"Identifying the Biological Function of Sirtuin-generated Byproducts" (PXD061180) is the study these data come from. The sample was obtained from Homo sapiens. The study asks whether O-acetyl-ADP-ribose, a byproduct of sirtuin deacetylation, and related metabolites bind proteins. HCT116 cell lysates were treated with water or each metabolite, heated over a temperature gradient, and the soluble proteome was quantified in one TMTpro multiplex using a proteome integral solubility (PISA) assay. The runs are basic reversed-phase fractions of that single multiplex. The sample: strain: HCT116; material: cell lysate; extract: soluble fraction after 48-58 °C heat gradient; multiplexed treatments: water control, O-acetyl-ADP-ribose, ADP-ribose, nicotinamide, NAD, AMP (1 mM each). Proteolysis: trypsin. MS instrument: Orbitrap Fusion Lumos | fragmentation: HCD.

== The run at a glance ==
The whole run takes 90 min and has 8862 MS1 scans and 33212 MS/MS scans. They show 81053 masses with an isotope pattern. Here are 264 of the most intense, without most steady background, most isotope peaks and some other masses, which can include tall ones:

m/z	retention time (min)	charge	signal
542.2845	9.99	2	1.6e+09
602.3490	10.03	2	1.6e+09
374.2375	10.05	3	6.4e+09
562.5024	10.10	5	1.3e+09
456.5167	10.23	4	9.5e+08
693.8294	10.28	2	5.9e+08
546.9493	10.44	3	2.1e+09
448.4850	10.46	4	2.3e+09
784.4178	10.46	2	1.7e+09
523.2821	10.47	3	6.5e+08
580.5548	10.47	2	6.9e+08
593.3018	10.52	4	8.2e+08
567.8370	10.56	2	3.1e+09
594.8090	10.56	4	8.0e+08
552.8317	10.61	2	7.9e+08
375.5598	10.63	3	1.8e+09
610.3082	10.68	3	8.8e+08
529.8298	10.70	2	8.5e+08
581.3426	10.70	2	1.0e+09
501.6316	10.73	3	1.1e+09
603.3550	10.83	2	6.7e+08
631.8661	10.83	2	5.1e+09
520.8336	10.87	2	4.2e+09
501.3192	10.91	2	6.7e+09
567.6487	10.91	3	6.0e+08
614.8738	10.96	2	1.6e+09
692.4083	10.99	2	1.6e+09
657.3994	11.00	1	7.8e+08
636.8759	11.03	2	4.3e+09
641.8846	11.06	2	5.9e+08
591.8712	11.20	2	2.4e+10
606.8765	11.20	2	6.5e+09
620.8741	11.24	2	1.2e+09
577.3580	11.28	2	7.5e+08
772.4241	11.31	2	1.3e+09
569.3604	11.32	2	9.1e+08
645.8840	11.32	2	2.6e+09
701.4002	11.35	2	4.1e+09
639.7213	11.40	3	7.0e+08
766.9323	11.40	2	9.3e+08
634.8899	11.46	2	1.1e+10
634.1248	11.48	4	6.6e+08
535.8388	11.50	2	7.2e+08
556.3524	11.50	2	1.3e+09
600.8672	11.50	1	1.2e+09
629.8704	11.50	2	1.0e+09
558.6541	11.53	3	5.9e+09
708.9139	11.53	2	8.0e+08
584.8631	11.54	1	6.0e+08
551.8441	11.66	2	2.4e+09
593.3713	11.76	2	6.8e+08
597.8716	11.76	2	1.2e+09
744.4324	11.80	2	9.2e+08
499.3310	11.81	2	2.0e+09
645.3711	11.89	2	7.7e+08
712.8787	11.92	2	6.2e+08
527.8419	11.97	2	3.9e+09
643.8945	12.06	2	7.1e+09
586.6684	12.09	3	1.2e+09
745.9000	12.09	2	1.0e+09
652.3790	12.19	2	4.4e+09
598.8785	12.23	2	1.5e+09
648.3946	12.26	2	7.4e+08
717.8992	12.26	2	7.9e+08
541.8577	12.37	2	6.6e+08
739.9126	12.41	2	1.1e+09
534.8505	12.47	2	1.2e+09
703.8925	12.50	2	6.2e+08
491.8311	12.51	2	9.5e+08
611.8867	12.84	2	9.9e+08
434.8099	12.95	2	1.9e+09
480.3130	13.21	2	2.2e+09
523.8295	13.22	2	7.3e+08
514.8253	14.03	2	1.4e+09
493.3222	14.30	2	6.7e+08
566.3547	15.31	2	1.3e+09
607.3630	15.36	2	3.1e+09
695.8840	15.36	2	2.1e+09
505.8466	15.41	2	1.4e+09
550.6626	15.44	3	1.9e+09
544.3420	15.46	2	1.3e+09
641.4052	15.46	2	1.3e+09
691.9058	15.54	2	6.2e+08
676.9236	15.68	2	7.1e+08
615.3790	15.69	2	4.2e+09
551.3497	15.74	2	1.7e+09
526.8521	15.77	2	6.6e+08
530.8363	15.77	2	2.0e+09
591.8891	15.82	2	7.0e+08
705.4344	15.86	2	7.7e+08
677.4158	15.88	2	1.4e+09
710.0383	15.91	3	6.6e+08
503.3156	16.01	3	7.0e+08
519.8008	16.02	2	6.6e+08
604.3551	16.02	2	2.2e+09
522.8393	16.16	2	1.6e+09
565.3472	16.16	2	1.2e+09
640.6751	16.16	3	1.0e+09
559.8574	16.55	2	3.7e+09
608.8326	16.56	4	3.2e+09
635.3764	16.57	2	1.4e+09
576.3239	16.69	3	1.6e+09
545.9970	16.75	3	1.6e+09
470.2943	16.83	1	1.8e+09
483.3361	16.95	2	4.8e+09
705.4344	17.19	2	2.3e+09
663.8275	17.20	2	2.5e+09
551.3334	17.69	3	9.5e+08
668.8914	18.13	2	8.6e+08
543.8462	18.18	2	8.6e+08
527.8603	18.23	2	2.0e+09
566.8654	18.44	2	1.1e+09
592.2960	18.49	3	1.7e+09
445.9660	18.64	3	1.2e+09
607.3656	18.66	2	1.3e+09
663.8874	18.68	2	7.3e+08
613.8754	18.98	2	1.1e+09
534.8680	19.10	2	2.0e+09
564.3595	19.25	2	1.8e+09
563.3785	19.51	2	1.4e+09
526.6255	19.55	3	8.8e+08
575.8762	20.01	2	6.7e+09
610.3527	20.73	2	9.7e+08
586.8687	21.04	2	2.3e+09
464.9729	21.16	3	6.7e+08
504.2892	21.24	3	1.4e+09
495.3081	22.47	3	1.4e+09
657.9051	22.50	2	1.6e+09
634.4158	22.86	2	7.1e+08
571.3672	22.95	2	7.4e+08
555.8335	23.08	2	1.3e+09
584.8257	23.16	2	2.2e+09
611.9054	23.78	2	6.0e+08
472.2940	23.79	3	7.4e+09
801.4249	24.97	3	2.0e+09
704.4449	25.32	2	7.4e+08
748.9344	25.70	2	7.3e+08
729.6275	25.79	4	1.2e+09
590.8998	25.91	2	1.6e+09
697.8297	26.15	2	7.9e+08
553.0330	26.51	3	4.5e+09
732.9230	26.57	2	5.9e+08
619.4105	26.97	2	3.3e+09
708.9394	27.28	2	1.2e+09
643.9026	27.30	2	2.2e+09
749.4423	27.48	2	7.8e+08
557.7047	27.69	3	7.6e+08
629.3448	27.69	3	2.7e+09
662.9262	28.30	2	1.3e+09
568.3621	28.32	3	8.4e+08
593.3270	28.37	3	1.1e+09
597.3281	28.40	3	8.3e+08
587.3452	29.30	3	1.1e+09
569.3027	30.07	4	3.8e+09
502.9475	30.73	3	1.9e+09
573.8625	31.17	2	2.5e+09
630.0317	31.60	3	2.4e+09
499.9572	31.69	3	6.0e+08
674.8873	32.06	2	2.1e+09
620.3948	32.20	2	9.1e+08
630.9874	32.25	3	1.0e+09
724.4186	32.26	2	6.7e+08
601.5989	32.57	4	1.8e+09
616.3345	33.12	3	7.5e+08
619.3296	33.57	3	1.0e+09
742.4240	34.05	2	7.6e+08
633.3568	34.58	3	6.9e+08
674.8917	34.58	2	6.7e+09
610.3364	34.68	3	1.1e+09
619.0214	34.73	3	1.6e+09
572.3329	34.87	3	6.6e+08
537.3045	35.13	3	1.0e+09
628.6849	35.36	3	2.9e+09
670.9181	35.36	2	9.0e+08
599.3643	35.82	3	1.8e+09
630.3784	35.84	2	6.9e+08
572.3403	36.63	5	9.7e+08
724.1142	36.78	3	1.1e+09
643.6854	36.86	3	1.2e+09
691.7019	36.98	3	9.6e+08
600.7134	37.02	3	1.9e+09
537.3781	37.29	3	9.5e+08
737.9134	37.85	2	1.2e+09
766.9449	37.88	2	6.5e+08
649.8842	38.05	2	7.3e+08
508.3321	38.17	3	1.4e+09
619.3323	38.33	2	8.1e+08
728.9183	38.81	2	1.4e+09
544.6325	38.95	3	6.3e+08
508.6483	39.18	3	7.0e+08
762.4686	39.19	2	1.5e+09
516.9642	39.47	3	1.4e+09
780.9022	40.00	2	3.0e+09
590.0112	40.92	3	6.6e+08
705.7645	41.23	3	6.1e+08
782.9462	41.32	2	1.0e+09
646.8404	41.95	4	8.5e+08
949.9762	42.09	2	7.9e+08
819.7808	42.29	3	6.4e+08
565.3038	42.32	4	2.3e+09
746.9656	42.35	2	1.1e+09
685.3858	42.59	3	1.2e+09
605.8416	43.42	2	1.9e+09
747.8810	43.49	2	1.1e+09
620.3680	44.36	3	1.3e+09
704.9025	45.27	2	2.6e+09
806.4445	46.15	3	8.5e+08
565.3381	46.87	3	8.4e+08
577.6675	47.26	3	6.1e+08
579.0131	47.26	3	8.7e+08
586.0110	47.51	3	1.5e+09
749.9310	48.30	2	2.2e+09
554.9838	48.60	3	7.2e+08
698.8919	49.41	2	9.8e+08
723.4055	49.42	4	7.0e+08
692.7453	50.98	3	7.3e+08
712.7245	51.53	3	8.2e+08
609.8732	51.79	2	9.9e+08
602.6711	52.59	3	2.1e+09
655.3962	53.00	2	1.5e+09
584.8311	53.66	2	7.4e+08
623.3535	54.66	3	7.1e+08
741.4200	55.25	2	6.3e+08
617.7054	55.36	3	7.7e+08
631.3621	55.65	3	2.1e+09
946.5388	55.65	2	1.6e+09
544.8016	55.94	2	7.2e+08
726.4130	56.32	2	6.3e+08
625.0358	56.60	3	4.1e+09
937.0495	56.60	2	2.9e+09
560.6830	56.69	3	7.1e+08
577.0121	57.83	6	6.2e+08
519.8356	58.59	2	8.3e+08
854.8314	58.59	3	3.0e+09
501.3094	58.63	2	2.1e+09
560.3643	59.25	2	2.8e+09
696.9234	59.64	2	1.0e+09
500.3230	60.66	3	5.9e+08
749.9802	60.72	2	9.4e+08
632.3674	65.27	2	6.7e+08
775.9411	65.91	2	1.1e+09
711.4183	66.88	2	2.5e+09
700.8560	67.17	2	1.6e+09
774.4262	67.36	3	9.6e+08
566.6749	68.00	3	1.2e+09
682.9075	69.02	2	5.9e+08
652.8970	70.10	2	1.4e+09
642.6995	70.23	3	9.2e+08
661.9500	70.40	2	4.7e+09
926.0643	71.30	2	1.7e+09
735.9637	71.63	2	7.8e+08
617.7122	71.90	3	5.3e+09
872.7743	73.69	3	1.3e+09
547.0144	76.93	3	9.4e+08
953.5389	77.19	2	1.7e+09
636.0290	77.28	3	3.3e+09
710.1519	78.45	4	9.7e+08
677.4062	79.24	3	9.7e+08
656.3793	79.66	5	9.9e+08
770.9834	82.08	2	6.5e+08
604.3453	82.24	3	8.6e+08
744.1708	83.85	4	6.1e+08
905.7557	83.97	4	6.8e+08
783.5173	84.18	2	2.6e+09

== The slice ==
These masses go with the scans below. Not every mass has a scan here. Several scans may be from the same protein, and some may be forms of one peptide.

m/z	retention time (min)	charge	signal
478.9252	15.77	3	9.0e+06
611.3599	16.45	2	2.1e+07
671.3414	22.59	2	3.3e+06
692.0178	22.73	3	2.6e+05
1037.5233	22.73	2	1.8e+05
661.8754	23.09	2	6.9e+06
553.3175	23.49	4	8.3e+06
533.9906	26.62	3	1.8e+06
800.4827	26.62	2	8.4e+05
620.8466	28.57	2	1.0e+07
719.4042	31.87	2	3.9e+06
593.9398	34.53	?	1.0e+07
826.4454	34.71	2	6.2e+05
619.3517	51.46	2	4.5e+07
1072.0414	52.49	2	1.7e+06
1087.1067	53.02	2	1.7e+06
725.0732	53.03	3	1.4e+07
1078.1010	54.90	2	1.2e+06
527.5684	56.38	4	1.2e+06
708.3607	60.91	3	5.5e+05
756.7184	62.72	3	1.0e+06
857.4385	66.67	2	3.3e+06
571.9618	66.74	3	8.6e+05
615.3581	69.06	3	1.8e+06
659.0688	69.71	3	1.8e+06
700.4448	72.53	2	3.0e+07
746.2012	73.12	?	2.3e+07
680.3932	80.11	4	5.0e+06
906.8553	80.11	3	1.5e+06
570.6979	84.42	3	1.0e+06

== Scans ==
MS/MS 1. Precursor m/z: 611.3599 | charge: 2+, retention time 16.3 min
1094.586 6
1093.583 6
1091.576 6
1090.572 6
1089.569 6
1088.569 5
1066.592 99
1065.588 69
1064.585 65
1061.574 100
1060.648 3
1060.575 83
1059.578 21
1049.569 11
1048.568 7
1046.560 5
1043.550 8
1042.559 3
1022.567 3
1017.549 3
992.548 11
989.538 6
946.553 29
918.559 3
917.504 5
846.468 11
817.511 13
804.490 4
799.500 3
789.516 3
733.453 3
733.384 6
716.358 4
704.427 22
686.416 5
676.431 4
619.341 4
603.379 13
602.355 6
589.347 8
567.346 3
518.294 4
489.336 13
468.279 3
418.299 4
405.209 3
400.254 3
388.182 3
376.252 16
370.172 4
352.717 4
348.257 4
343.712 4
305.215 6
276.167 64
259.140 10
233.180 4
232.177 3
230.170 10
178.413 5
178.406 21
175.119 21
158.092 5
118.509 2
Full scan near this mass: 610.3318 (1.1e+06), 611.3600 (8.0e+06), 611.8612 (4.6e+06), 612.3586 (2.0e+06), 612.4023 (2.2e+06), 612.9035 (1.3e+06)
Peak annotations: 158.09 [y1-NH3]; 175.12 [y1]; 259.14 [y2-NH3]; 276.17 [y2]; 305.22 [intact tag]; 348.26 [a1]; 376.25 [b1]; 388.18 [y3-NH3]; 405.21 [y3]; 489.34 [b2]; 518.29 [y4]; 602.36 [precursor-H2O++]; 603.38 [b3]; 619.34 [y5]; 676.43 [a4]; 686.42 [b4-H2O]; 704.43 [b4]; 716.36 [y6-NH3]; 733.38 [y6]; 789.52 [a5]; 799.50 [b5-H2O]; 817.51 [b5]; 846.47 [y7]; 918.56 [a6]; 946.55 [b6]
Possible identities:
1. [TMTpro]-AINTLETR (0.99)

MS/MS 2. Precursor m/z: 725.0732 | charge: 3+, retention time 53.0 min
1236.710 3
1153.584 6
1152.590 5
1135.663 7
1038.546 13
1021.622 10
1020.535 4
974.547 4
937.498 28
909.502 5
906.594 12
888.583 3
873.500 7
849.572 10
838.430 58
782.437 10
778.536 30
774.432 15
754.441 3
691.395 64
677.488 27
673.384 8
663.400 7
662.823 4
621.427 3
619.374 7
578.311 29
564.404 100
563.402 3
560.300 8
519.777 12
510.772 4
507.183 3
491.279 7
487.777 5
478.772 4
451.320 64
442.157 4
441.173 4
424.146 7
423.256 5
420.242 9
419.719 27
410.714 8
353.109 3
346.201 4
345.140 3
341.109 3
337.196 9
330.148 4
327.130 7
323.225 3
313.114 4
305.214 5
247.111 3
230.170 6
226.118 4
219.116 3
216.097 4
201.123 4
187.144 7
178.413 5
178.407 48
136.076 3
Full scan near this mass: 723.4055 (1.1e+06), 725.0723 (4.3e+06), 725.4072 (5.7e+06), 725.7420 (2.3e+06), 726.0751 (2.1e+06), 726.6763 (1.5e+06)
Peak annotations: 201.12 [internal SL]; 216.10 [internal TN]; 219.12 [internal M[Oxidation]V-CO]; 247.11 [internal M[Oxidation]V]; 305.21 [intact tag]; 345.14 [internal DGAT]; 420.24 [b1]; 451.32 [y1]; 491.28 [b2]; 560.30 [b3-H2O]; 564.40 [y2]; 578.31 [b3]; 663.40 [a4]; 673.38 [b4-H2O]; 677.49 [y3]; 691.40 [b4]; 774.43 [b5-CH4SO]; 778.54 [y4]; 838.43 [b5]; 849.57 [y5]; 873.50 [b6-CH4SO]; 888.58 [y6-H2O]; 906.59 [y6]; 909.50 [a6]; 937.50 [b6]; 974.55 [b7-CH4SO]; 1020.54 [b7-H2O]; 1021.62 [y7]; 1038.55 [b7]; 1135.66 [y8]; 1152.59 [b8]; 1153.58 [b8 M+1]; 1236.71 [y9]
Possible identities:
1. [TMTpro]-DASLM[Oxidation]VTNDGATILK[TMTpro] (0.99)

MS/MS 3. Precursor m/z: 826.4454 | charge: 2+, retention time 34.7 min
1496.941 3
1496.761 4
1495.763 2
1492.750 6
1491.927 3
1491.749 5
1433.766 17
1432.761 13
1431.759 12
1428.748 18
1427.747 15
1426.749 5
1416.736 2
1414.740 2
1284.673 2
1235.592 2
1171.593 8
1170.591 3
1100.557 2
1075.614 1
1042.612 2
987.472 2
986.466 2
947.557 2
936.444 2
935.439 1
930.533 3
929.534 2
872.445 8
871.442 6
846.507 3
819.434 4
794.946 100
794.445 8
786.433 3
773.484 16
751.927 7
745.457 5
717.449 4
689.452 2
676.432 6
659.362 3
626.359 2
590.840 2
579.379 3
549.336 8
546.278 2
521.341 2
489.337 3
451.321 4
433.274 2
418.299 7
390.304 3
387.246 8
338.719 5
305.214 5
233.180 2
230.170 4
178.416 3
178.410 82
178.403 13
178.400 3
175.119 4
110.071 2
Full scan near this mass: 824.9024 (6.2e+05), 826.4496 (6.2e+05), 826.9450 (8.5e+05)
Peak annotations: 110.07 [immonium H]; 175.12 [y1]; 305.21 [intact tag]; 390.30 [a1]; 418.30 [b1]; 489.34 [b2]; 546.28 [y4]; 659.36 [y5]; 689.45 [a4]; 717.45 [b4]; 794.45 [precursor-CH4SO++]; 871.44 [y7-CH4SO]; 935.44 [y7]; 986.47 [y8-CH4SO]; 987.47 [y8-CH4SO M+1]; 1042.61 [b7-CH4SO]; 1170.59 [y10-CH4SO]
Possible identities:
1. [TMTpro]-LALDM[Oxidation]EIHAYR (0.90)
Likely interfering peptide: [TMTpro]-PFPVTTQGSQQTQPPQK[TMTpro], charge 3, m/z 826.46; its peaks: 451.32 [y1]; 549.34 [b2]; 579.38 [y2]; 676.43 [y3]; 745.46 [b4]; 773.48 [y4]; 846.51 [b5]; 947.56 [b6]; 1075.61 [b7]

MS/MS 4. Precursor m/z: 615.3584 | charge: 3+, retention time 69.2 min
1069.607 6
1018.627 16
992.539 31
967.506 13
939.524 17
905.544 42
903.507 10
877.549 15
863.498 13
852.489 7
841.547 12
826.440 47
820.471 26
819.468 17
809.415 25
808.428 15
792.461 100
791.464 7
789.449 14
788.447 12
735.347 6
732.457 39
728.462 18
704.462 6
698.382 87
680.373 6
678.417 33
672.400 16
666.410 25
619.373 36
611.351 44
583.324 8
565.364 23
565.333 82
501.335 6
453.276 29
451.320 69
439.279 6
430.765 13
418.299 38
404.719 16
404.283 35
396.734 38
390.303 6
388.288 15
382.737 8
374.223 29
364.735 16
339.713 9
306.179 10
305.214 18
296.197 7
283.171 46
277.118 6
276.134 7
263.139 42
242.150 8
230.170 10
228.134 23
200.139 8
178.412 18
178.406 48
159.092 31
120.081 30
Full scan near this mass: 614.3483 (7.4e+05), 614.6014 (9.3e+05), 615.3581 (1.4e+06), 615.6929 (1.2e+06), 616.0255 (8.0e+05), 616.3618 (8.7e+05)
Peak annotations: 200.14 [internal IN-CO]; 228.13 [internal IN]; 242.15 [internal LQ]; 305.21 [intact tag]; 306.18 [y2++]; 390.30 [a1]; 404.72 [y4-H2O++]; 418.30 [b1]; 451.32 [y1]; 501.34 [b2-CH4SO]; 565.33 [b2]; 611.35 [y2]; 678.42 [b3]; 680.37 [y3-H2O]; 698.38 [y3]; 728.46 [b4-CH4SO]; 792.46 [b4]; 808.43 [y4-H2O]; 809.42 [y4-NH3]; 826.44 [y4]; 841.55 [b5-CH4SO]; 877.55 [a5]; 905.54 [b5]; 939.52 [y5]; 1018.63 [b6]
Possible identities:
1. [TMTpro]-IM[Oxidation]INILQSC[Carbamidomethyl]K[TMTpro] (0.99)

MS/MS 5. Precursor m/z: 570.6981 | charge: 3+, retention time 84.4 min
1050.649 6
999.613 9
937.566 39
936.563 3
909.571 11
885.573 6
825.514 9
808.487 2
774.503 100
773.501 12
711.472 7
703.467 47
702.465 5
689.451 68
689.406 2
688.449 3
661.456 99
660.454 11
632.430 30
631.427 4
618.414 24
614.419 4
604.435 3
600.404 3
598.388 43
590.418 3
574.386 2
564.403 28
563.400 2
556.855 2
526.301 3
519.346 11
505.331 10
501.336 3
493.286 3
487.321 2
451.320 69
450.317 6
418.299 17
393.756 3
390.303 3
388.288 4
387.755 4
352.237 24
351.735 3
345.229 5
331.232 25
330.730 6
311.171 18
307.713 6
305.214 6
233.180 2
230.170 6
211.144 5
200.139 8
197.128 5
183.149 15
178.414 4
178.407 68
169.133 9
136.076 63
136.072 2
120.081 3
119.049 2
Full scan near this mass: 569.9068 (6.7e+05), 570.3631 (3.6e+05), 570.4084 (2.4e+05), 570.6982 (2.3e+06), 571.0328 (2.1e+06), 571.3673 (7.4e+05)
Peak annotations: 120.08 [immonium F]; 305.21 [intact tag]; 311.17 [internal PVN]; 390.30 [a1]; 418.30 [b1]; 451.32 [y1]; 487.32 [b2-H2O]; 505.33 [b2]; 590.42 [a3]; 598.39 [y2]; 600.40 [b3-H2O]; 618.41 [b3]; 661.46 [a4]; 689.45 [b4]; 711.47 [y3]; 808.49 [y4-NH3]; 825.51 [y4]; 885.57 [b6]; 999.61 [b7]
Possible identities:
1. [TMTpro]-LSLAPVNIFK[TMTpro] (0.99)

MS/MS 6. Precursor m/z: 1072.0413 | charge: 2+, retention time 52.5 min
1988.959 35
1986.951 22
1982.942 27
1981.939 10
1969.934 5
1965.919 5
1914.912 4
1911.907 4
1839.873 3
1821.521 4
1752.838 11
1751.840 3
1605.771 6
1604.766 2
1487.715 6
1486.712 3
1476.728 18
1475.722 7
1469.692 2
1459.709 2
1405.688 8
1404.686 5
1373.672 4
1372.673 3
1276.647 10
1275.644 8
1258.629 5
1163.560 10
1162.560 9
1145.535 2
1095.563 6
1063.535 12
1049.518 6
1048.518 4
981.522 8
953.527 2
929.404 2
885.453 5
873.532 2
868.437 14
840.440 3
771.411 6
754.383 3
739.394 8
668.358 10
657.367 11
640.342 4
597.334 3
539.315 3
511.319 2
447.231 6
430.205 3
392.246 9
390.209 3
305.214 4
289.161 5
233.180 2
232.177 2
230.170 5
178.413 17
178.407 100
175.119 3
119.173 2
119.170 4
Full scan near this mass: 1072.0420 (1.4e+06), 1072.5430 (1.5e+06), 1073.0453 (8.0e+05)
Peak annotations: 175.12 [y1]; 289.16 [y3]; 305.21 [intact tag]; 390.21 [y4]; 392.25 [b1]; 430.21 [y5-NH3]; 447.23 [y5]; 511.32 [a2]; 539.32 [b2]; 640.34 [y7-NH3]; 657.37 [y7]; 668.36 [b3]; 739.39 [b4]; 754.38 [y8-NH3]; 771.41 [y8]; 840.44 [a5]; 868.44 [b5]; 885.45 [y9]; 953.53 [a6]; 981.52 [b6]; 1048.52 [y10]; 1063.54 [precursor-NH3++]; 1095.56 [b7]; 1145.54 [y11-NH3]; 1162.56 [y11]; 1163.56 [y11 M+1]; 1258.63 [b8]; 1275.64 [y12]; 1276.65 [y12 M+1]; 1372.67 [b9]; 1373.67 [b9 M+1]; 1404.69 [y13]; 1405.69 [y13 M+1]; 1469.69 [b10-NH3]; 1475.72 [y14]; 1486.71 [b10]; 1487.72 [b10 M+1]; 1604.77 [y15]; 1751.84 [y16]
Possible identities:
1. [TMTpro]-SFEAEINYNNPLGTGGR (0.99)

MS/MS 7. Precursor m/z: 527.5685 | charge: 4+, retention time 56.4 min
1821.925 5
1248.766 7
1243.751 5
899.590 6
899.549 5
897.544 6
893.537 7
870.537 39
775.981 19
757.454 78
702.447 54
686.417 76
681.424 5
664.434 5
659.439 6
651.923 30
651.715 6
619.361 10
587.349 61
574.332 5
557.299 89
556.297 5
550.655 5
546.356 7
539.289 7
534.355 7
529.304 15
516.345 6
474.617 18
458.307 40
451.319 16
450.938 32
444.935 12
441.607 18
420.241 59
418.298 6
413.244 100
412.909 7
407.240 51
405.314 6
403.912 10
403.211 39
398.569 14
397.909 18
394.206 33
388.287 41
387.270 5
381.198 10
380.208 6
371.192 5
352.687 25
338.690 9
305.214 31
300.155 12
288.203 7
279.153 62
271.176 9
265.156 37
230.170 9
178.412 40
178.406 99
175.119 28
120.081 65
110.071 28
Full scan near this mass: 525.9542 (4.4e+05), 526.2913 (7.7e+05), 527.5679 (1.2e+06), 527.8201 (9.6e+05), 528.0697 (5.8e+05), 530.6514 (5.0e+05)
Peak annotations: 110.07 [immonium H]; 120.08 [immonium F]; 175.12 [y1]; 271.18 [y2-NH3]; 279.15 [b2++]; 288.20 [y2]; 300.16 [internal AVE]; 305.21 [intact tag]; 352.69 [b3++]; 371.19 [internal AVEA]; 387.27 [y3]; 394.21 [b4-H2O++]; 403.21 [b4++]; 413.24 [b5+++]; 420.24 [b1]; 450.94 [b6+++]; 458.31 [y4]; 474.62 [b7+++]; 516.35 [internal TK[TMTpro]-H2O]; 529.30 [a2]; 534.36 [internal TK[TMTpro]]; 539.29 [b2-H2O]; 550.66 [b9+++]; 557.30 [b2]; 574.33 [b10+++]; 587.35 [y5]; 619.36 [b5++]; 651.92 [y9++]; 681.42 [internal FTK[TMTpro]]; 686.42 [y6]; 702.45 [y10++]; 757.45 [y7]; 775.98 [y11++]; 870.54 [y8]
Possible identities:
1. [TMTpro]-DHFTK[TMTpro]LAVEAVLR (0.99)

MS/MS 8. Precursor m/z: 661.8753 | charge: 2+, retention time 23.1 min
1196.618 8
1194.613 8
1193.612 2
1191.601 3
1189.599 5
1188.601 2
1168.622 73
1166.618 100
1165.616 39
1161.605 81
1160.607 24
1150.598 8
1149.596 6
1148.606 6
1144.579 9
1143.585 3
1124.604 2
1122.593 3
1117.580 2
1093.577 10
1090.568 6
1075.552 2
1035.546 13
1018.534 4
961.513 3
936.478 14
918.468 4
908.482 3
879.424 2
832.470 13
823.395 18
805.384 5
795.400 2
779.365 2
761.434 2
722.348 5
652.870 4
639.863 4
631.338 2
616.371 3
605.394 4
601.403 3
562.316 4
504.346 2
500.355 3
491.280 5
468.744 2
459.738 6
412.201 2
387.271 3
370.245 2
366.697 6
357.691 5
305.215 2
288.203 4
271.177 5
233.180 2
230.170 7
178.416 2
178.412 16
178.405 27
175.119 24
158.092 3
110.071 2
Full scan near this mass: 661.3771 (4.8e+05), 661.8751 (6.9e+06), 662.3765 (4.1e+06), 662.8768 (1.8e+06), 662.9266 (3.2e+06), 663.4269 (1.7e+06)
Peak annotations: 158.09 [y1-NH3]; 175.12 [y1]; 271.18 [y2-NH3]; 288.20 [y2]; 305.22 [intact tag]; 370.25 [y3-NH3]; 387.27 [y3]; 491.28 [b2]; 500.36 [y4]; 562.32 [b3]; 601.40 [y5]; 652.87 [precursor-H2O++]; 722.35 [b4]; 761.43 [y6]; 795.40 [a5]; 805.38 [b5-H2O]; 823.40 [b5]; 832.47 [y7]; 908.48 [a6]; 918.47 [b6-H2O]; 936.48 [b6]; 961.51 [y8]; 1035.55 [b7]
Possible identities:
1. [TMTpro]-GEAC[Carbamidomethyl]TIVLR (0.99)

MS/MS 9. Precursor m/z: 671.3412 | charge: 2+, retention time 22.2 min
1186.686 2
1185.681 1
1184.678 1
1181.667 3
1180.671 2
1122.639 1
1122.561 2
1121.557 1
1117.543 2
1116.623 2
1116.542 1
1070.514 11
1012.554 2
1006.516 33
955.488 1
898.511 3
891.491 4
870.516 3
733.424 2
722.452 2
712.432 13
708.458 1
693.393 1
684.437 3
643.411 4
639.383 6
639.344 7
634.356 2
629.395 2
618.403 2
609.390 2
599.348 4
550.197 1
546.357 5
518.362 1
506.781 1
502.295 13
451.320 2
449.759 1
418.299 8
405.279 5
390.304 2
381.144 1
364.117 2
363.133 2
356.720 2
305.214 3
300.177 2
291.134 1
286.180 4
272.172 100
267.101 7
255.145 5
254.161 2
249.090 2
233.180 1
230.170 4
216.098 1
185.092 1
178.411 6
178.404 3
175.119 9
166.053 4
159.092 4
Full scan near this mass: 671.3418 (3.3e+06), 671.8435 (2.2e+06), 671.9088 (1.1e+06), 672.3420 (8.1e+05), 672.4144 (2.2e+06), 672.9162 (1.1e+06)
Peak annotations: 175.12 [y1]; 254.16 [y2-H2O]; 255.15 [y2-NH3]; 272.17 [y2]; 305.21 [intact tag]; 390.30 [a1]; 418.30 [b1]; 518.36 [a2]; 546.36 [b2]; 629.40 [b3-CH4SO]; 639.34 [precursor-CH4SO++]; 693.39 [b3]; 891.49 [b5-CH4SO]; 955.49 [b5]; 1006.52 [b6-CH4SO]; 1070.51 [b6]
Possible identities:
1. [TMTpro]-LQM[Oxidation]FDDPR (0.98)

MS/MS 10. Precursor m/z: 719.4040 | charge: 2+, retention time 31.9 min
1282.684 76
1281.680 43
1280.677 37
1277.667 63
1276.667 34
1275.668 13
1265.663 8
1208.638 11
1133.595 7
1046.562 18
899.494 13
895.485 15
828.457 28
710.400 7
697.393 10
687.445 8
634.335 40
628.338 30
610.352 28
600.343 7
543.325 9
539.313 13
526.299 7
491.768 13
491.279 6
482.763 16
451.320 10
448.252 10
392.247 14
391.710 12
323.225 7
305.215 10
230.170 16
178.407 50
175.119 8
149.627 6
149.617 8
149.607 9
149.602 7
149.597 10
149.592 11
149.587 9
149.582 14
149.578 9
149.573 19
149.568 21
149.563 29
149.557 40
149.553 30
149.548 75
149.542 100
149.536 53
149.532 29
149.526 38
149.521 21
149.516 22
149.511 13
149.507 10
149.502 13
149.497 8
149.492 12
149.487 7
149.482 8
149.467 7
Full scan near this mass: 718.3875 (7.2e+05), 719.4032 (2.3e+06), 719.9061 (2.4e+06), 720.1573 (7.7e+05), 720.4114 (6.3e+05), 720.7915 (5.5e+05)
Peak annotations: 175.12 [y1]; 305.22 [intact tag]; 392.25 [b1]; 526.30 [y5-NH3]; 539.31 [b2]; 543.33 [y5]; 610.35 [b3]; 710.40 [precursor-H2O++]; 828.46 [y8]; 895.49 [b6]; 899.49 [y9]; 1046.56 [y10]
Possible identities:
1. [TMTpro]-SFAPSTPLTGR (0.90)

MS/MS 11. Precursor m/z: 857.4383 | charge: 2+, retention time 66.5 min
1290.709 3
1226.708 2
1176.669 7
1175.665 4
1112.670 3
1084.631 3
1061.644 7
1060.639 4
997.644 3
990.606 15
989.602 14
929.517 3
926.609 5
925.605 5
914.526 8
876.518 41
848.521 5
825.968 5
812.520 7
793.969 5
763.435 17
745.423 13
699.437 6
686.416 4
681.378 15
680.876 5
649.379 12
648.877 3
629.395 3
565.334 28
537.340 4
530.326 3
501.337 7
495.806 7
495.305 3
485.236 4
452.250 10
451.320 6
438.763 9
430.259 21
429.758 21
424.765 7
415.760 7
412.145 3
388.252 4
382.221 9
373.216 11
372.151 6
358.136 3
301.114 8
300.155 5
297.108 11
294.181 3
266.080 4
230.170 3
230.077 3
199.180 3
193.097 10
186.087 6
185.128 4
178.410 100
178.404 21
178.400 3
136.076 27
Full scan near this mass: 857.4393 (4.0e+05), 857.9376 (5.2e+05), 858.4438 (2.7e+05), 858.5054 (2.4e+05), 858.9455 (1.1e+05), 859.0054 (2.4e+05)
Peak annotations: 136.08 [immonium Y]; 297.11 [y2]; 300.16 [internal IAD]; 301.11 [internal ADN]; 358.14 [internal DNAG]; 372.15 [internal ADNA]; 452.25 [b1]; 501.34 [b2-CH4SO]; 537.34 [a2]; 565.33 [b2]; 699.44 [b4-CH4SO]; 745.42 [b4-H2O]; 763.44 [b4]; 812.52 [b5-CH4SO]; 848.52 [a5]; 876.52 [b5]; 925.61 [b6-CH4SO]; 926.61 [b6-CH4SO M+1]; 989.60 [b6]; 990.61 [b6 M+1]; 1060.64 [b7]; 1175.67 [b8]
Possible identities:
1. [TMTpro]-M[Oxidation]LPTIIADNAGYD (0.99)

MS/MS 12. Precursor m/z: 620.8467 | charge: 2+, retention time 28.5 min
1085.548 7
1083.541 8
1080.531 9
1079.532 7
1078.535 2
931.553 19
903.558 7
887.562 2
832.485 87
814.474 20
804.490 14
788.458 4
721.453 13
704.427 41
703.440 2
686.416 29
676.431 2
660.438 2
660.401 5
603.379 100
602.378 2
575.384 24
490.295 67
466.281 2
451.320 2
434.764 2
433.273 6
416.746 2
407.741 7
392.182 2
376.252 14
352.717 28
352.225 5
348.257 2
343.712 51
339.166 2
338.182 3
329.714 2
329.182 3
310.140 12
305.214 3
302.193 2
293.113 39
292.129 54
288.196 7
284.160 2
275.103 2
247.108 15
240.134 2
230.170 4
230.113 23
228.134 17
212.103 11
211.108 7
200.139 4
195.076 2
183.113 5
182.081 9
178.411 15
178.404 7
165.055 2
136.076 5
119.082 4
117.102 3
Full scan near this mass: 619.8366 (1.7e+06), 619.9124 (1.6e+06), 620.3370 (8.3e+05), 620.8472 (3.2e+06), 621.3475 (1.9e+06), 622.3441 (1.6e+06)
Peak annotations: 136.08 [immonium Y]; 182.08 [y1]; 200.14 [internal QV-CO]; 212.10 [internal TQ-H2O]; 228.13 [internal QV]; 230.11 [internal TQ]; 292.13 [y2-H2O]; 293.11 [y2-NH3]; 305.21 [intact tag]; 310.14 [y2]; 329.18 [internal TQV]; 348.26 [a1]; 376.25 [b1]; 392.18 [y3-NH3]; 433.27 [b2]; 490.30 [b3]; 575.38 [a4]; 603.38 [b4]; 676.43 [a5]; 686.42 [b5-H2O]; 704.43 [b5]; 804.49 [a6]; 814.47 [b6-H2O]; 832.49 [b6]; 903.56 [a7]; 931.55 [b7]
Possible identities:
1. [TMTpro]-AGGITQVQY (0.99)

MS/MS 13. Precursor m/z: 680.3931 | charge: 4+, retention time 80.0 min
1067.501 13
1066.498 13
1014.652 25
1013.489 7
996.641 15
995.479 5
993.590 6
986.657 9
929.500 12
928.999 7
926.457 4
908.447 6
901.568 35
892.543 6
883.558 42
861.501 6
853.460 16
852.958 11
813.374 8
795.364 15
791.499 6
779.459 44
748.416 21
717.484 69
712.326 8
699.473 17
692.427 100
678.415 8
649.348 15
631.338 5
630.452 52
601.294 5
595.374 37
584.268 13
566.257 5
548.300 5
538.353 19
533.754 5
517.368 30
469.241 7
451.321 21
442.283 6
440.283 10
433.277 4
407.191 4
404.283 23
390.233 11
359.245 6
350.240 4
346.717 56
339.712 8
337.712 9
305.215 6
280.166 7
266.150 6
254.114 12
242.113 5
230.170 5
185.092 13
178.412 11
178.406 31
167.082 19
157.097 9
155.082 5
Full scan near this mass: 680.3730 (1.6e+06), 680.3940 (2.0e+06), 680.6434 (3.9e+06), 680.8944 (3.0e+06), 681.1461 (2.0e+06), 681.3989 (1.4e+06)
Peak annotations: 155.08 [internal PG]; 157.10 [internal VG]; 167.08 [internal SP-H2O]; 185.09 [internal SP]; 242.11 [internal SPG]; 305.22 [intact tag]; 337.71 [y4-H2O++]; 346.72 [y4++]; 390.23 [y5++]; 404.28 [b1]; 451.32 [y1]; 469.24 [internal PSVGQ]; 517.37 [b2]; 538.35 [y2]; 584.27 [internal PSVGQD]; 595.37 [y3]; 630.45 [b3]; 692.43 [y4]; 699.47 [b4-H2O]; 717.48 [b4]; 779.46 [y5]; 852.96 [y14++]; 853.46 [y14++ M+1]; 883.56 [b6-H2O]; 892.54 [y6]; 901.57 [b6]; 986.66 [a7]; 993.59 [y7]; 996.64 [b7-H2O]; 1014.65 [b7]
Possible identities:
1. [TMTpro]-VLLSPSIPSVGQDQTLSPGSK[TMTpro] (0.99)

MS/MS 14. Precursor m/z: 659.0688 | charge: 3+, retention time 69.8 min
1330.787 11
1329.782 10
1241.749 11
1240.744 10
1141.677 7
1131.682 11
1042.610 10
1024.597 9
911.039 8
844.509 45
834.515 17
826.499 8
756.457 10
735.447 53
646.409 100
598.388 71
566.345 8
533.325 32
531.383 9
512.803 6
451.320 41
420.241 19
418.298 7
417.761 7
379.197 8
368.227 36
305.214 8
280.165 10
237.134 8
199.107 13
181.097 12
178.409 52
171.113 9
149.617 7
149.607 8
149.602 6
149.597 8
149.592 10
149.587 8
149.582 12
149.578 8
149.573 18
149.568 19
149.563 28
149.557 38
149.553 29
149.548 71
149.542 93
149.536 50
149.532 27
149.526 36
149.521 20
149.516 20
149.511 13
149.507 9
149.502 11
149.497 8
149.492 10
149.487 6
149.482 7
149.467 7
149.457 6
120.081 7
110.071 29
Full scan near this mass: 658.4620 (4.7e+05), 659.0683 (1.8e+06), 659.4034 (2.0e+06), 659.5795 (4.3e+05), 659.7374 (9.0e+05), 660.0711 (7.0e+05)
Peak annotations: 110.07 [immonium H]; 120.08 [immonium F]; 171.11 [internal PT-CO]; 181.10 [internal PT-H2O]; 199.11 [internal PT]; 237.13 [internal VH]; 305.21 [intact tag]; 368.23 [y3++]; 417.76 [y4++]; 420.24 [b1]; 451.32 [y1]; 533.33 [b2]; 566.35 [y7++]; 598.39 [y2]; 646.41 [b3]; 735.45 [y3]; 826.50 [b5-H2O]; 834.52 [y4]; 844.51 [b5]; 1024.60 [b7-H2O]; 1042.61 [b7]; 1131.68 [y7]; 1141.68 [b8]; 1240.74 [b9]; 1241.75 [b9 M+1]; 1329.78 [y9]; 1330.79 [y9 M+1]
Possible identities:
1. [TMTpro]-DILPTPTVVHFK[TMTpro] (0.99)

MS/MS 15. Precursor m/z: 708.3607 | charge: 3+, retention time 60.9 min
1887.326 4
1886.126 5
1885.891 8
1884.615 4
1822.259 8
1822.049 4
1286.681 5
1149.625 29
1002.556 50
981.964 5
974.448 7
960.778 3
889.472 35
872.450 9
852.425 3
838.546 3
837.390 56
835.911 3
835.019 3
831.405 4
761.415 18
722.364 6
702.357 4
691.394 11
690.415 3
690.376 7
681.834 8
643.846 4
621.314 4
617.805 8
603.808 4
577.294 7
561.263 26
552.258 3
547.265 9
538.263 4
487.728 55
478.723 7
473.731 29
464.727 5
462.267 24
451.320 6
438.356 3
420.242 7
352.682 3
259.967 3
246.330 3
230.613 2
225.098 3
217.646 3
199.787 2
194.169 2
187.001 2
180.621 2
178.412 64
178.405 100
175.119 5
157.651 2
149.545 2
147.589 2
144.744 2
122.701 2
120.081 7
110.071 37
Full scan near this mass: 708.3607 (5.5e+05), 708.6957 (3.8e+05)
Peak annotations: 110.07 [immonium H]; 120.08 [immonium F]; 175.12 [y1]; 420.24 [b1]; 462.27 [y4]; 478.72 [b7-H2O++]; 487.73 [b7++]; 552.26 [b8-H2O++]; 561.26 [b8++]; 577.29 [y5]; 617.81 [b9++]; 621.31 [b4]; 643.85 [y11++]; 681.83 [b10++]; 690.38 [y6]; 702.36 [precursor-H2O+++]; 722.36 [b5]; 761.42 [y7]; 831.41 [b13++]; 837.39 [b6]; 852.43 [y16++]; 872.45 [y8-NH3]; 889.47 [y8]; 974.45 [b7]; 1002.56 [y9]; 1149.63 [y10]; 1286.68 [y11]
Possible identities:
1. [TMTpro]-DGSGTDHFIQALDSLSR (0.99)

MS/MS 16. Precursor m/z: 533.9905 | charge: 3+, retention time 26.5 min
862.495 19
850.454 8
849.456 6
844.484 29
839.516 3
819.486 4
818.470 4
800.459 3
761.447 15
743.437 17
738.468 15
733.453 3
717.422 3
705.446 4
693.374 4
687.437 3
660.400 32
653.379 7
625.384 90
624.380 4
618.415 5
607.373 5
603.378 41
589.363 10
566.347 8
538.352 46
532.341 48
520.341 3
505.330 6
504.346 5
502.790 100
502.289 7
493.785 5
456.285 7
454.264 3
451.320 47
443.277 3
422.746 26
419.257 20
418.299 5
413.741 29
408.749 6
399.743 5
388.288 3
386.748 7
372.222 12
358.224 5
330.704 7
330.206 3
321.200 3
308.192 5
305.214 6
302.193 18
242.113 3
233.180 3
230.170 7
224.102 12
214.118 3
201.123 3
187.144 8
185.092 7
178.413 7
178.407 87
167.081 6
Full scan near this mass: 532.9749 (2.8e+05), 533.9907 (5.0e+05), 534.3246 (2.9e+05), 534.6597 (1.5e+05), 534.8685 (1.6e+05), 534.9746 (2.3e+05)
Peak annotations: 201.12 [internal LS]; 305.21 [intact tag]; 419.26 [b1]; 451.32 [y1]; 504.35 [a2]; 520.34 [y2-H2O]; 532.34 [b2]; 538.35 [y2]; 603.38 [b3]; 607.37 [y3-H2O]; 625.38 [y3]; 660.40 [b4]; 733.45 [a5]; 738.47 [y4]; 743.44 [b5-H2O]; 761.45 [b5]; 839.52 [y5]; 844.48 [b6-H2O]; 862.50 [b6]
Possible identities:
1. [TMTpro]-NIAGTTLSSK[TMTpro] (0.99)

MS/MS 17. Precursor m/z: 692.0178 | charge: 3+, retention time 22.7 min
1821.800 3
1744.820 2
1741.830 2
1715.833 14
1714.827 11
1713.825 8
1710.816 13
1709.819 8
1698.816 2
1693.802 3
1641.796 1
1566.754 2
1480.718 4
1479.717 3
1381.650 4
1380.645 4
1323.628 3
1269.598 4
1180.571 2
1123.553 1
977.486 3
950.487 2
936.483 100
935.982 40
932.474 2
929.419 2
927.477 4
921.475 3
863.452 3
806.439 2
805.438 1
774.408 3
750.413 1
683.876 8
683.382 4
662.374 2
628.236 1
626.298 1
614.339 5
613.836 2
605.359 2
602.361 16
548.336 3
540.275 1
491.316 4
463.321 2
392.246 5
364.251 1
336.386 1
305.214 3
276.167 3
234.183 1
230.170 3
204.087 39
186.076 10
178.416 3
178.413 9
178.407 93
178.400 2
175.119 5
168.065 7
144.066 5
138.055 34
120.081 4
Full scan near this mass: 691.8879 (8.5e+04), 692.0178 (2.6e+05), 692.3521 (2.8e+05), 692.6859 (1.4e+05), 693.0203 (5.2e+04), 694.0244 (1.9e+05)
Peak annotations: 120.08 [immonium F]; 138.06 [oxonium HexNAc fragment]; 144.07 [oxonium HexNAc fragment]; 168.07 [oxonium HexNAc-2H2O]; 175.12 [y1]; 186.08 [oxonium HexNAc-H2O]; 204.09 [oxonium HexNAc]; 276.17 [y2]; 305.21 [intact tag]; 364.25 [a1]; 392.25 [b1]; 463.32 [a2]; 491.32 [b2]; 548.34 [b3]; 602.36 [y5]; 605.36 [b4]; 774.41 [y7]; 806.44 [b7]; 863.45 [b8]; 921.48 [y8]; 932.47 [b9-H2O]; 935.98 [Y0++]; 950.49 [b9]; 1269.60 [b12]; 1323.63 [y14]; 1380.65 [y15]; 1381.65 [y15 M+1]; 1479.72 [y16]; 1480.72 [y16 M+1]
Possible identities:
1. [TMTpro]-SVGGSGGGSFGDNLVTR, carrying O-linked sugar of composition HexNAc1 (+203.079 Da) at an undetermined site (0.90)

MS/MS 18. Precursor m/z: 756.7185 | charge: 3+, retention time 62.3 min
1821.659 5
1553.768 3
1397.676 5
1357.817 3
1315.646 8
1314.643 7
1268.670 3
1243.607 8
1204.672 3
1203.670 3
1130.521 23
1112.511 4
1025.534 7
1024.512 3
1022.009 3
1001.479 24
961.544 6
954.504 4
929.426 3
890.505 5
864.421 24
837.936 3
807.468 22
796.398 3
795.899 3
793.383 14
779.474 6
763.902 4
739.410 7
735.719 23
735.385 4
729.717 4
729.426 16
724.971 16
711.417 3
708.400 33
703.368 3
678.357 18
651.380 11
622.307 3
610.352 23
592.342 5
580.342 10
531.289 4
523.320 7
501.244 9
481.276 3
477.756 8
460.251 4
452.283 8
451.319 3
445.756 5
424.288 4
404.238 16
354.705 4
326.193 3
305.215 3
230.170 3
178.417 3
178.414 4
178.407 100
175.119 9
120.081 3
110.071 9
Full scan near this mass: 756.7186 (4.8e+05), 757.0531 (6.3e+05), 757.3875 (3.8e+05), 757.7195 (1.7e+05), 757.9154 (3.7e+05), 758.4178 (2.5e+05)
Peak annotations: 110.07 [immonium H]; 120.08 [immonium F]; 175.12 [y1]; 305.22 [intact tag]; 424.29 [a1]; 452.28 [b1]; 460.25 [y4]; 501.24 [y9++]; 531.29 [y5]; 580.34 [b3]; 622.31 [y11++]; 651.38 [b4]; 678.36 [y6]; 708.40 [b5]; 735.39 [precursor-CH4SO+++]; 779.47 [a6]; 793.38 [y7]; 795.90 [b13++]; 796.40 [b13++ M+1]; 807.47 [b6]; 864.42 [y8]; 890.51 [b7-CH4SO]; 954.50 [b7]; 961.54 [b8-CH4SO]; 1001.48 [y9]; 1025.53 [b8]; 1112.51 [y10-H2O]; 1130.52 [y10]; 1203.67 [b10-CH4SO]; 1204.67 [b10-CH4SO M+1]; 1243.61 [y11]; 1314.64 [y12]; 1315.65 [y12 M+1]; 1397.68 [y13-CH4SO]; 1553.77 [y15-CH4SO]
Possible identities:
1. [TMTpro]-FGAAGVM[Oxidation]AIEHADFAGVER (0.98)

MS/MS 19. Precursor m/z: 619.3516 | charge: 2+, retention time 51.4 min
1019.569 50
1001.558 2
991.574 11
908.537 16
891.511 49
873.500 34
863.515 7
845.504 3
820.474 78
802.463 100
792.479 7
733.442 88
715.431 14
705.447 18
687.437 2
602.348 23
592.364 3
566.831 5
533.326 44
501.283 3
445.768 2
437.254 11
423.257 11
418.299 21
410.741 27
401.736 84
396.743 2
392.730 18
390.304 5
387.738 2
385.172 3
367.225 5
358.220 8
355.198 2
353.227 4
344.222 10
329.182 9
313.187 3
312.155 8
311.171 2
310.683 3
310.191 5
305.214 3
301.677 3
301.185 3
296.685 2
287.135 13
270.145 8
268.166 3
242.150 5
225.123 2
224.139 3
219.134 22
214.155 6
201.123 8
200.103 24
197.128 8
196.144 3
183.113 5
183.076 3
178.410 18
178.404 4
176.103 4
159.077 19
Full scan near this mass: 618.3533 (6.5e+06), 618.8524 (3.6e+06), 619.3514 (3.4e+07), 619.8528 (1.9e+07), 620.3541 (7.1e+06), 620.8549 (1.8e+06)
Peak annotations: 159.08 [internal SA]; 200.10 [internal AQ]; 201.12 [y2-H2O]; 214.16 [internal QL-CO]; 219.13 [y2]; 242.15 [internal QL]; 287.14 [internal SAQ]; 305.21 [intact tag]; 313.19 [internal AQL]; 329.18 [y3-H2O]; 390.30 [a1]; 418.30 [b1]; 533.33 [b2]; 592.36 [a3]; 602.35 [b3-H2O]; 705.45 [a4]; 715.43 [b4-H2O]; 733.44 [b4]; 792.48 [a5]; 802.46 [b5-H2O]; 820.47 [b5]; 863.52 [a6]; 873.50 [b6-H2O]; 891.51 [b6]; 991.57 [a7]; 1001.56 [b7-H2O]; 1019.57 [b7]
Possible identities:
1. [TMTpro]-IDSLSAQLS (0.99)

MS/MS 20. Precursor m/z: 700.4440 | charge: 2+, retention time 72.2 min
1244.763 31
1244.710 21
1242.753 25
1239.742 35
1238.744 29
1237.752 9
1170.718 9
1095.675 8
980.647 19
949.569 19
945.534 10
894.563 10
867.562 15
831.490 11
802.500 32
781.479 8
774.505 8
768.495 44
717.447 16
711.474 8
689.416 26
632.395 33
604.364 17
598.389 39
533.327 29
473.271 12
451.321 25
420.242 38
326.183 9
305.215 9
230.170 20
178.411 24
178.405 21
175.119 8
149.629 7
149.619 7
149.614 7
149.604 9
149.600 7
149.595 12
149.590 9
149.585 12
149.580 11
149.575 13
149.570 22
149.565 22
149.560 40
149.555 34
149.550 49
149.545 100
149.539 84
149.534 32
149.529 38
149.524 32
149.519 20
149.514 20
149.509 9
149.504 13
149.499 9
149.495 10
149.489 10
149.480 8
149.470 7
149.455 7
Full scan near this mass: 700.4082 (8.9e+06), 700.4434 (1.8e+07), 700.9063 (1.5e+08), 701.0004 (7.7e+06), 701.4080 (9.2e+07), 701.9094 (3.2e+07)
Peak annotations: 305.22 [intact tag]; 420.24 [b1]; 451.32 [y1]; 533.33 [b2]; 598.39 [y2]; 632.40 [b3]; 689.42 [b4]; 711.47 [y3]; 768.50 [y4]; 774.51 [a5]; 802.50 [b5]; 867.56 [y5]; 949.57 [b6]; 980.65 [y6]
Possible identities:
1. [TMTpro]-DLVGIFK[TMTpro] (0.99)

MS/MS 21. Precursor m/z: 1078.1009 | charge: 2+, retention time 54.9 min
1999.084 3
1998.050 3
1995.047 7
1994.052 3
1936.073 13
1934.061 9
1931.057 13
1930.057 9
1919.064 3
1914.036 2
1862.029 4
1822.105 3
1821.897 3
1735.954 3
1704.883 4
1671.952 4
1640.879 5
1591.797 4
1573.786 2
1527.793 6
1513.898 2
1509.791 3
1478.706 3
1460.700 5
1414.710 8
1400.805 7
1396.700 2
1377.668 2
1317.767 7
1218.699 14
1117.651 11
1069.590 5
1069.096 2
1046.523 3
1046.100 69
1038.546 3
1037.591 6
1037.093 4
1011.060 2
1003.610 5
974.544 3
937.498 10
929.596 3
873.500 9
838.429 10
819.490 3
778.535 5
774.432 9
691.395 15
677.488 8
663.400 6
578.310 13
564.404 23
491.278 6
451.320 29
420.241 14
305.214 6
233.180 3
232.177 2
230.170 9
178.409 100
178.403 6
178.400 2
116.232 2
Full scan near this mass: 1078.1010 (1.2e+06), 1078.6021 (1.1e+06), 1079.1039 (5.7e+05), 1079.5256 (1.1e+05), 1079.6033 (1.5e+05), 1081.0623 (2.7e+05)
Relative to scan 2, the neutral mass is about 18.01 Da lighter. Recurring here: that scan's b4, b5, b6, b7, y1, y2, y3 and y4. Moved by the same mass: scan 2's y7 to 1003.61, y8 to 1117.65, y9 to 1218.70.
Peak annotations: 305.21 [intact tag]; 420.24 [b1]; 451.32 [y1]; 491.28 [b2]; 564.40 [y2]; 578.31 [b3]; 663.40 [a4]; 677.49 [y3]; 691.40 [b4]; 774.43 [b5-CH4SO]; 778.54 [y4]; 838.43 [b5]; 873.50 [b6-CH4SO]; 937.50 [b6]; 974.54 [b7-CH4SO]; 1003.61 [y7]; 1038.55 [b7]; 1046.10 [precursor-CH4SO++]; 1069.10 [precursor-H2O++]; 1069.59 [precursor-NH3++]; 1117.65 [y8]; 1218.70 [y9]; 1317.77 [y10]; 1377.67 [b11]; 1400.81 [y11-CH4SO]; 1414.71 [b12-CH4SO]; 1460.70 [b12-H2O]; 1478.71 [b12]; 1513.90 [y12-CH4SO]; 1527.79 [b13-CH4SO]; 1573.79 [b13-H2O]; 1591.80 [b13]; 1640.88 [b14-CH4SO]; 1671.95 [y14-CH4SO]; 1704.88 [b14]; 1735.95 [y14]
Possible identities:
1. [TMTpro]-DASLM[Oxidation]VTND[Dehydrated]GATILK[TMTpro] (0.85)

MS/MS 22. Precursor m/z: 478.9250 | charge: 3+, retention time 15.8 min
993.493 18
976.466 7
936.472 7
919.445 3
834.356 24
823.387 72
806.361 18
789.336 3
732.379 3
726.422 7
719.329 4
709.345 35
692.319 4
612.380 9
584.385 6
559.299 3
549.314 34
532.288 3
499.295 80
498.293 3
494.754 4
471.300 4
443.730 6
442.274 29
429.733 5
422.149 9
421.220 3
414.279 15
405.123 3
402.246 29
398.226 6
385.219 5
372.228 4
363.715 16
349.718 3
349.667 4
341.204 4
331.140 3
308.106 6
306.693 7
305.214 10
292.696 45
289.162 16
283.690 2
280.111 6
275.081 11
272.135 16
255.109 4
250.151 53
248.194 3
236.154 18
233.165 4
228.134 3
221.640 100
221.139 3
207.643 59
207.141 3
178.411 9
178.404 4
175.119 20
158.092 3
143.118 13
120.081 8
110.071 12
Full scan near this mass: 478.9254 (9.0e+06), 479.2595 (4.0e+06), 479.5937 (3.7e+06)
Peak annotations: 110.07 [immonium H]; 120.08 [immonium F]; 158.09 [y1-NH3]; 175.12 [y1]; 221.64 [b1++]; 228.13 [internal IN]; 250.15 [b2++]; 272.14 [y2-NH3]; 275.08 [internal NC[Carbamidomethyl]]; 280.11 [internal C[Carbamidomethyl]F-CO]; 289.16 [y2]; 305.21 [intact tag]; 306.69 [b3++]; 308.11 [internal C[Carbamidomethyl]F]; 363.72 [b4++]; 385.22 [y3-NH3]; 402.25 [y3]; 414.28 [a1]; 422.15 [internal NC[Carbamidomethyl]F]; 442.27 [b1]; 443.73 [b5++]; 471.30 [a2]; 499.30 [b2]; 532.29 [y4-NH3]; 549.31 [y4]; 584.39 [a3]; 612.38 [b3]; 692.32 [y5-NH3]; 709.35 [y5]; 726.42 [b4]; 806.36 [y6-NH3]; 823.39 [y6]; 919.45 [y7-NH3]; 936.47 [y7]; 976.47 [y8-NH3]; 993.49 [y8]
Possible identities:
1. [TMTpro]-HGINC[Carbamidomethyl]FINR (0.99)

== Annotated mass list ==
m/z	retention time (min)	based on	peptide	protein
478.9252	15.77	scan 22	[TMTpro]-HGINC[Carbamidomethyl]FINR	CCT2
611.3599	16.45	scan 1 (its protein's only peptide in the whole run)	[TMTpro]-AINTLETR	GOLGA1 (rests on one peptide)
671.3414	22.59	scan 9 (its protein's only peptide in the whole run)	[TMTpro]-LQM[Oxidation]FDDPR	KIF11 (rests on one peptide)
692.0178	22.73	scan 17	[TMTpro]-SVGGSGGGSFGDNLVTR with O-linked sugar of composition HexNAc1 (+203.079 Da); the site is not settled	LMNA
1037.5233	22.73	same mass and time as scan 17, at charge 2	[TMTpro]-SVGGSGGGSFGDNLVTR with O-linked sugar of composition HexNAc1 (+203.079 Da) (unlocalised)	LMNA
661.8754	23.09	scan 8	[TMTpro]-GEAC[Carbamidomethyl]TIVLR	CCT2
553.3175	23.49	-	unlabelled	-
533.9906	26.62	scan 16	[TMTpro]-NIAGTTLSSK[TMTpro]	CCT2
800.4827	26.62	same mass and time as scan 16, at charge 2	[TMTpro]-NIAGTTLSSK[TMTpro]	CCT2
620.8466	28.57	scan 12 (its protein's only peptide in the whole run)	[TMTpro]-AGGITQVQY	CIC (rests on one peptide)
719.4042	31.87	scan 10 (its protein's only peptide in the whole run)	[TMTpro]-SFAPSTPLTGR	RBL1 (rests on one peptide)
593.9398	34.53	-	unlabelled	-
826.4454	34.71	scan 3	[TMTpro]-LALDM[Oxidation]EIHAYR	LMNA
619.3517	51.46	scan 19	[TMTpro]-IDSLSAQLS	LMNA
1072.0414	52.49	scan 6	[TMTpro]-SFEAEINYNNPLGTGGR	USP19
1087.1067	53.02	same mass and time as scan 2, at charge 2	[TMTpro]-DASLM[Oxidation]VTNDGATILK[TMTpro]	CCT2
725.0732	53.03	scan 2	[TMTpro]-DASLM[Oxidation]VTNDGATILK[TMTpro]	CCT2
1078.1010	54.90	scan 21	[TMTpro]-DASLM[Oxidation]VTND[Dehydrated]GATILK[TMTpro]	CCT2
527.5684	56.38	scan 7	[TMTpro]-DHFTK[TMTpro]LAVEAVLR	CCT2
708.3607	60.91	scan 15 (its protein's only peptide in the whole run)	[TMTpro]-DGSGTDHFIQALDSLSR	CDC45 (rests on one peptide)
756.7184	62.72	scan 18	[TMTpro]-FGAAGVM[Oxidation]AIEHADFAGVER	CCT2
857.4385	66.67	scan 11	[TMTpro]-M[Oxidation]LPTIIADNAGYD	CCT2
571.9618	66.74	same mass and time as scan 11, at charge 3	[TMTpro]-M[Oxidation]LPTIIADNAGYD	CCT2
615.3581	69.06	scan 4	[TMTpro]-IM[Oxidation]INILQSC[Carbamidomethyl]K[TMTpro]	FASTKD2
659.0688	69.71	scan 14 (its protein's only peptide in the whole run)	[TMTpro]-DILPTPTVVHFK[TMTpro]	TNS4 (rests on one peptide)
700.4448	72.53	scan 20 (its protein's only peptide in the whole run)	[TMTpro]-DLVGIFK[TMTpro]	WDSUB1 (rests on one peptide)
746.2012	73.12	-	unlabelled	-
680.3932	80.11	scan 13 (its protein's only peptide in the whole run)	[TMTpro]-VLLSPSIPSVGQDQTLSPGSK[TMTpro]	TP53BP2 (rests on one peptide)
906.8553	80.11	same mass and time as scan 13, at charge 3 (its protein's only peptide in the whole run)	[TMTpro]-VLLSPSIPSVGQDQTLSPGSK[TMTpro]	TP53BP2 (rests on one peptide)
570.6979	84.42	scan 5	[TMTpro]-LSLAPVNIFK[TMTpro]	CCT2

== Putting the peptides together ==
- Scans 2, 5, 7, 8, 11, 16, 18, 21 and 22: 8 peptides of T-complex protein 1 subunit beta (CCT2, P78371). These scans cover residues 4-13, 58-72, 161-170, 177-189, 285-293, 304-322, 368-376 and 445-457 of its 535 residues.
- Scans 3, 17 and 19: 3 peptides of Prelamin-A/C (LMNA, P02545). These scans cover residues 299-307, 367-377 and 628-644 of its 664 residues.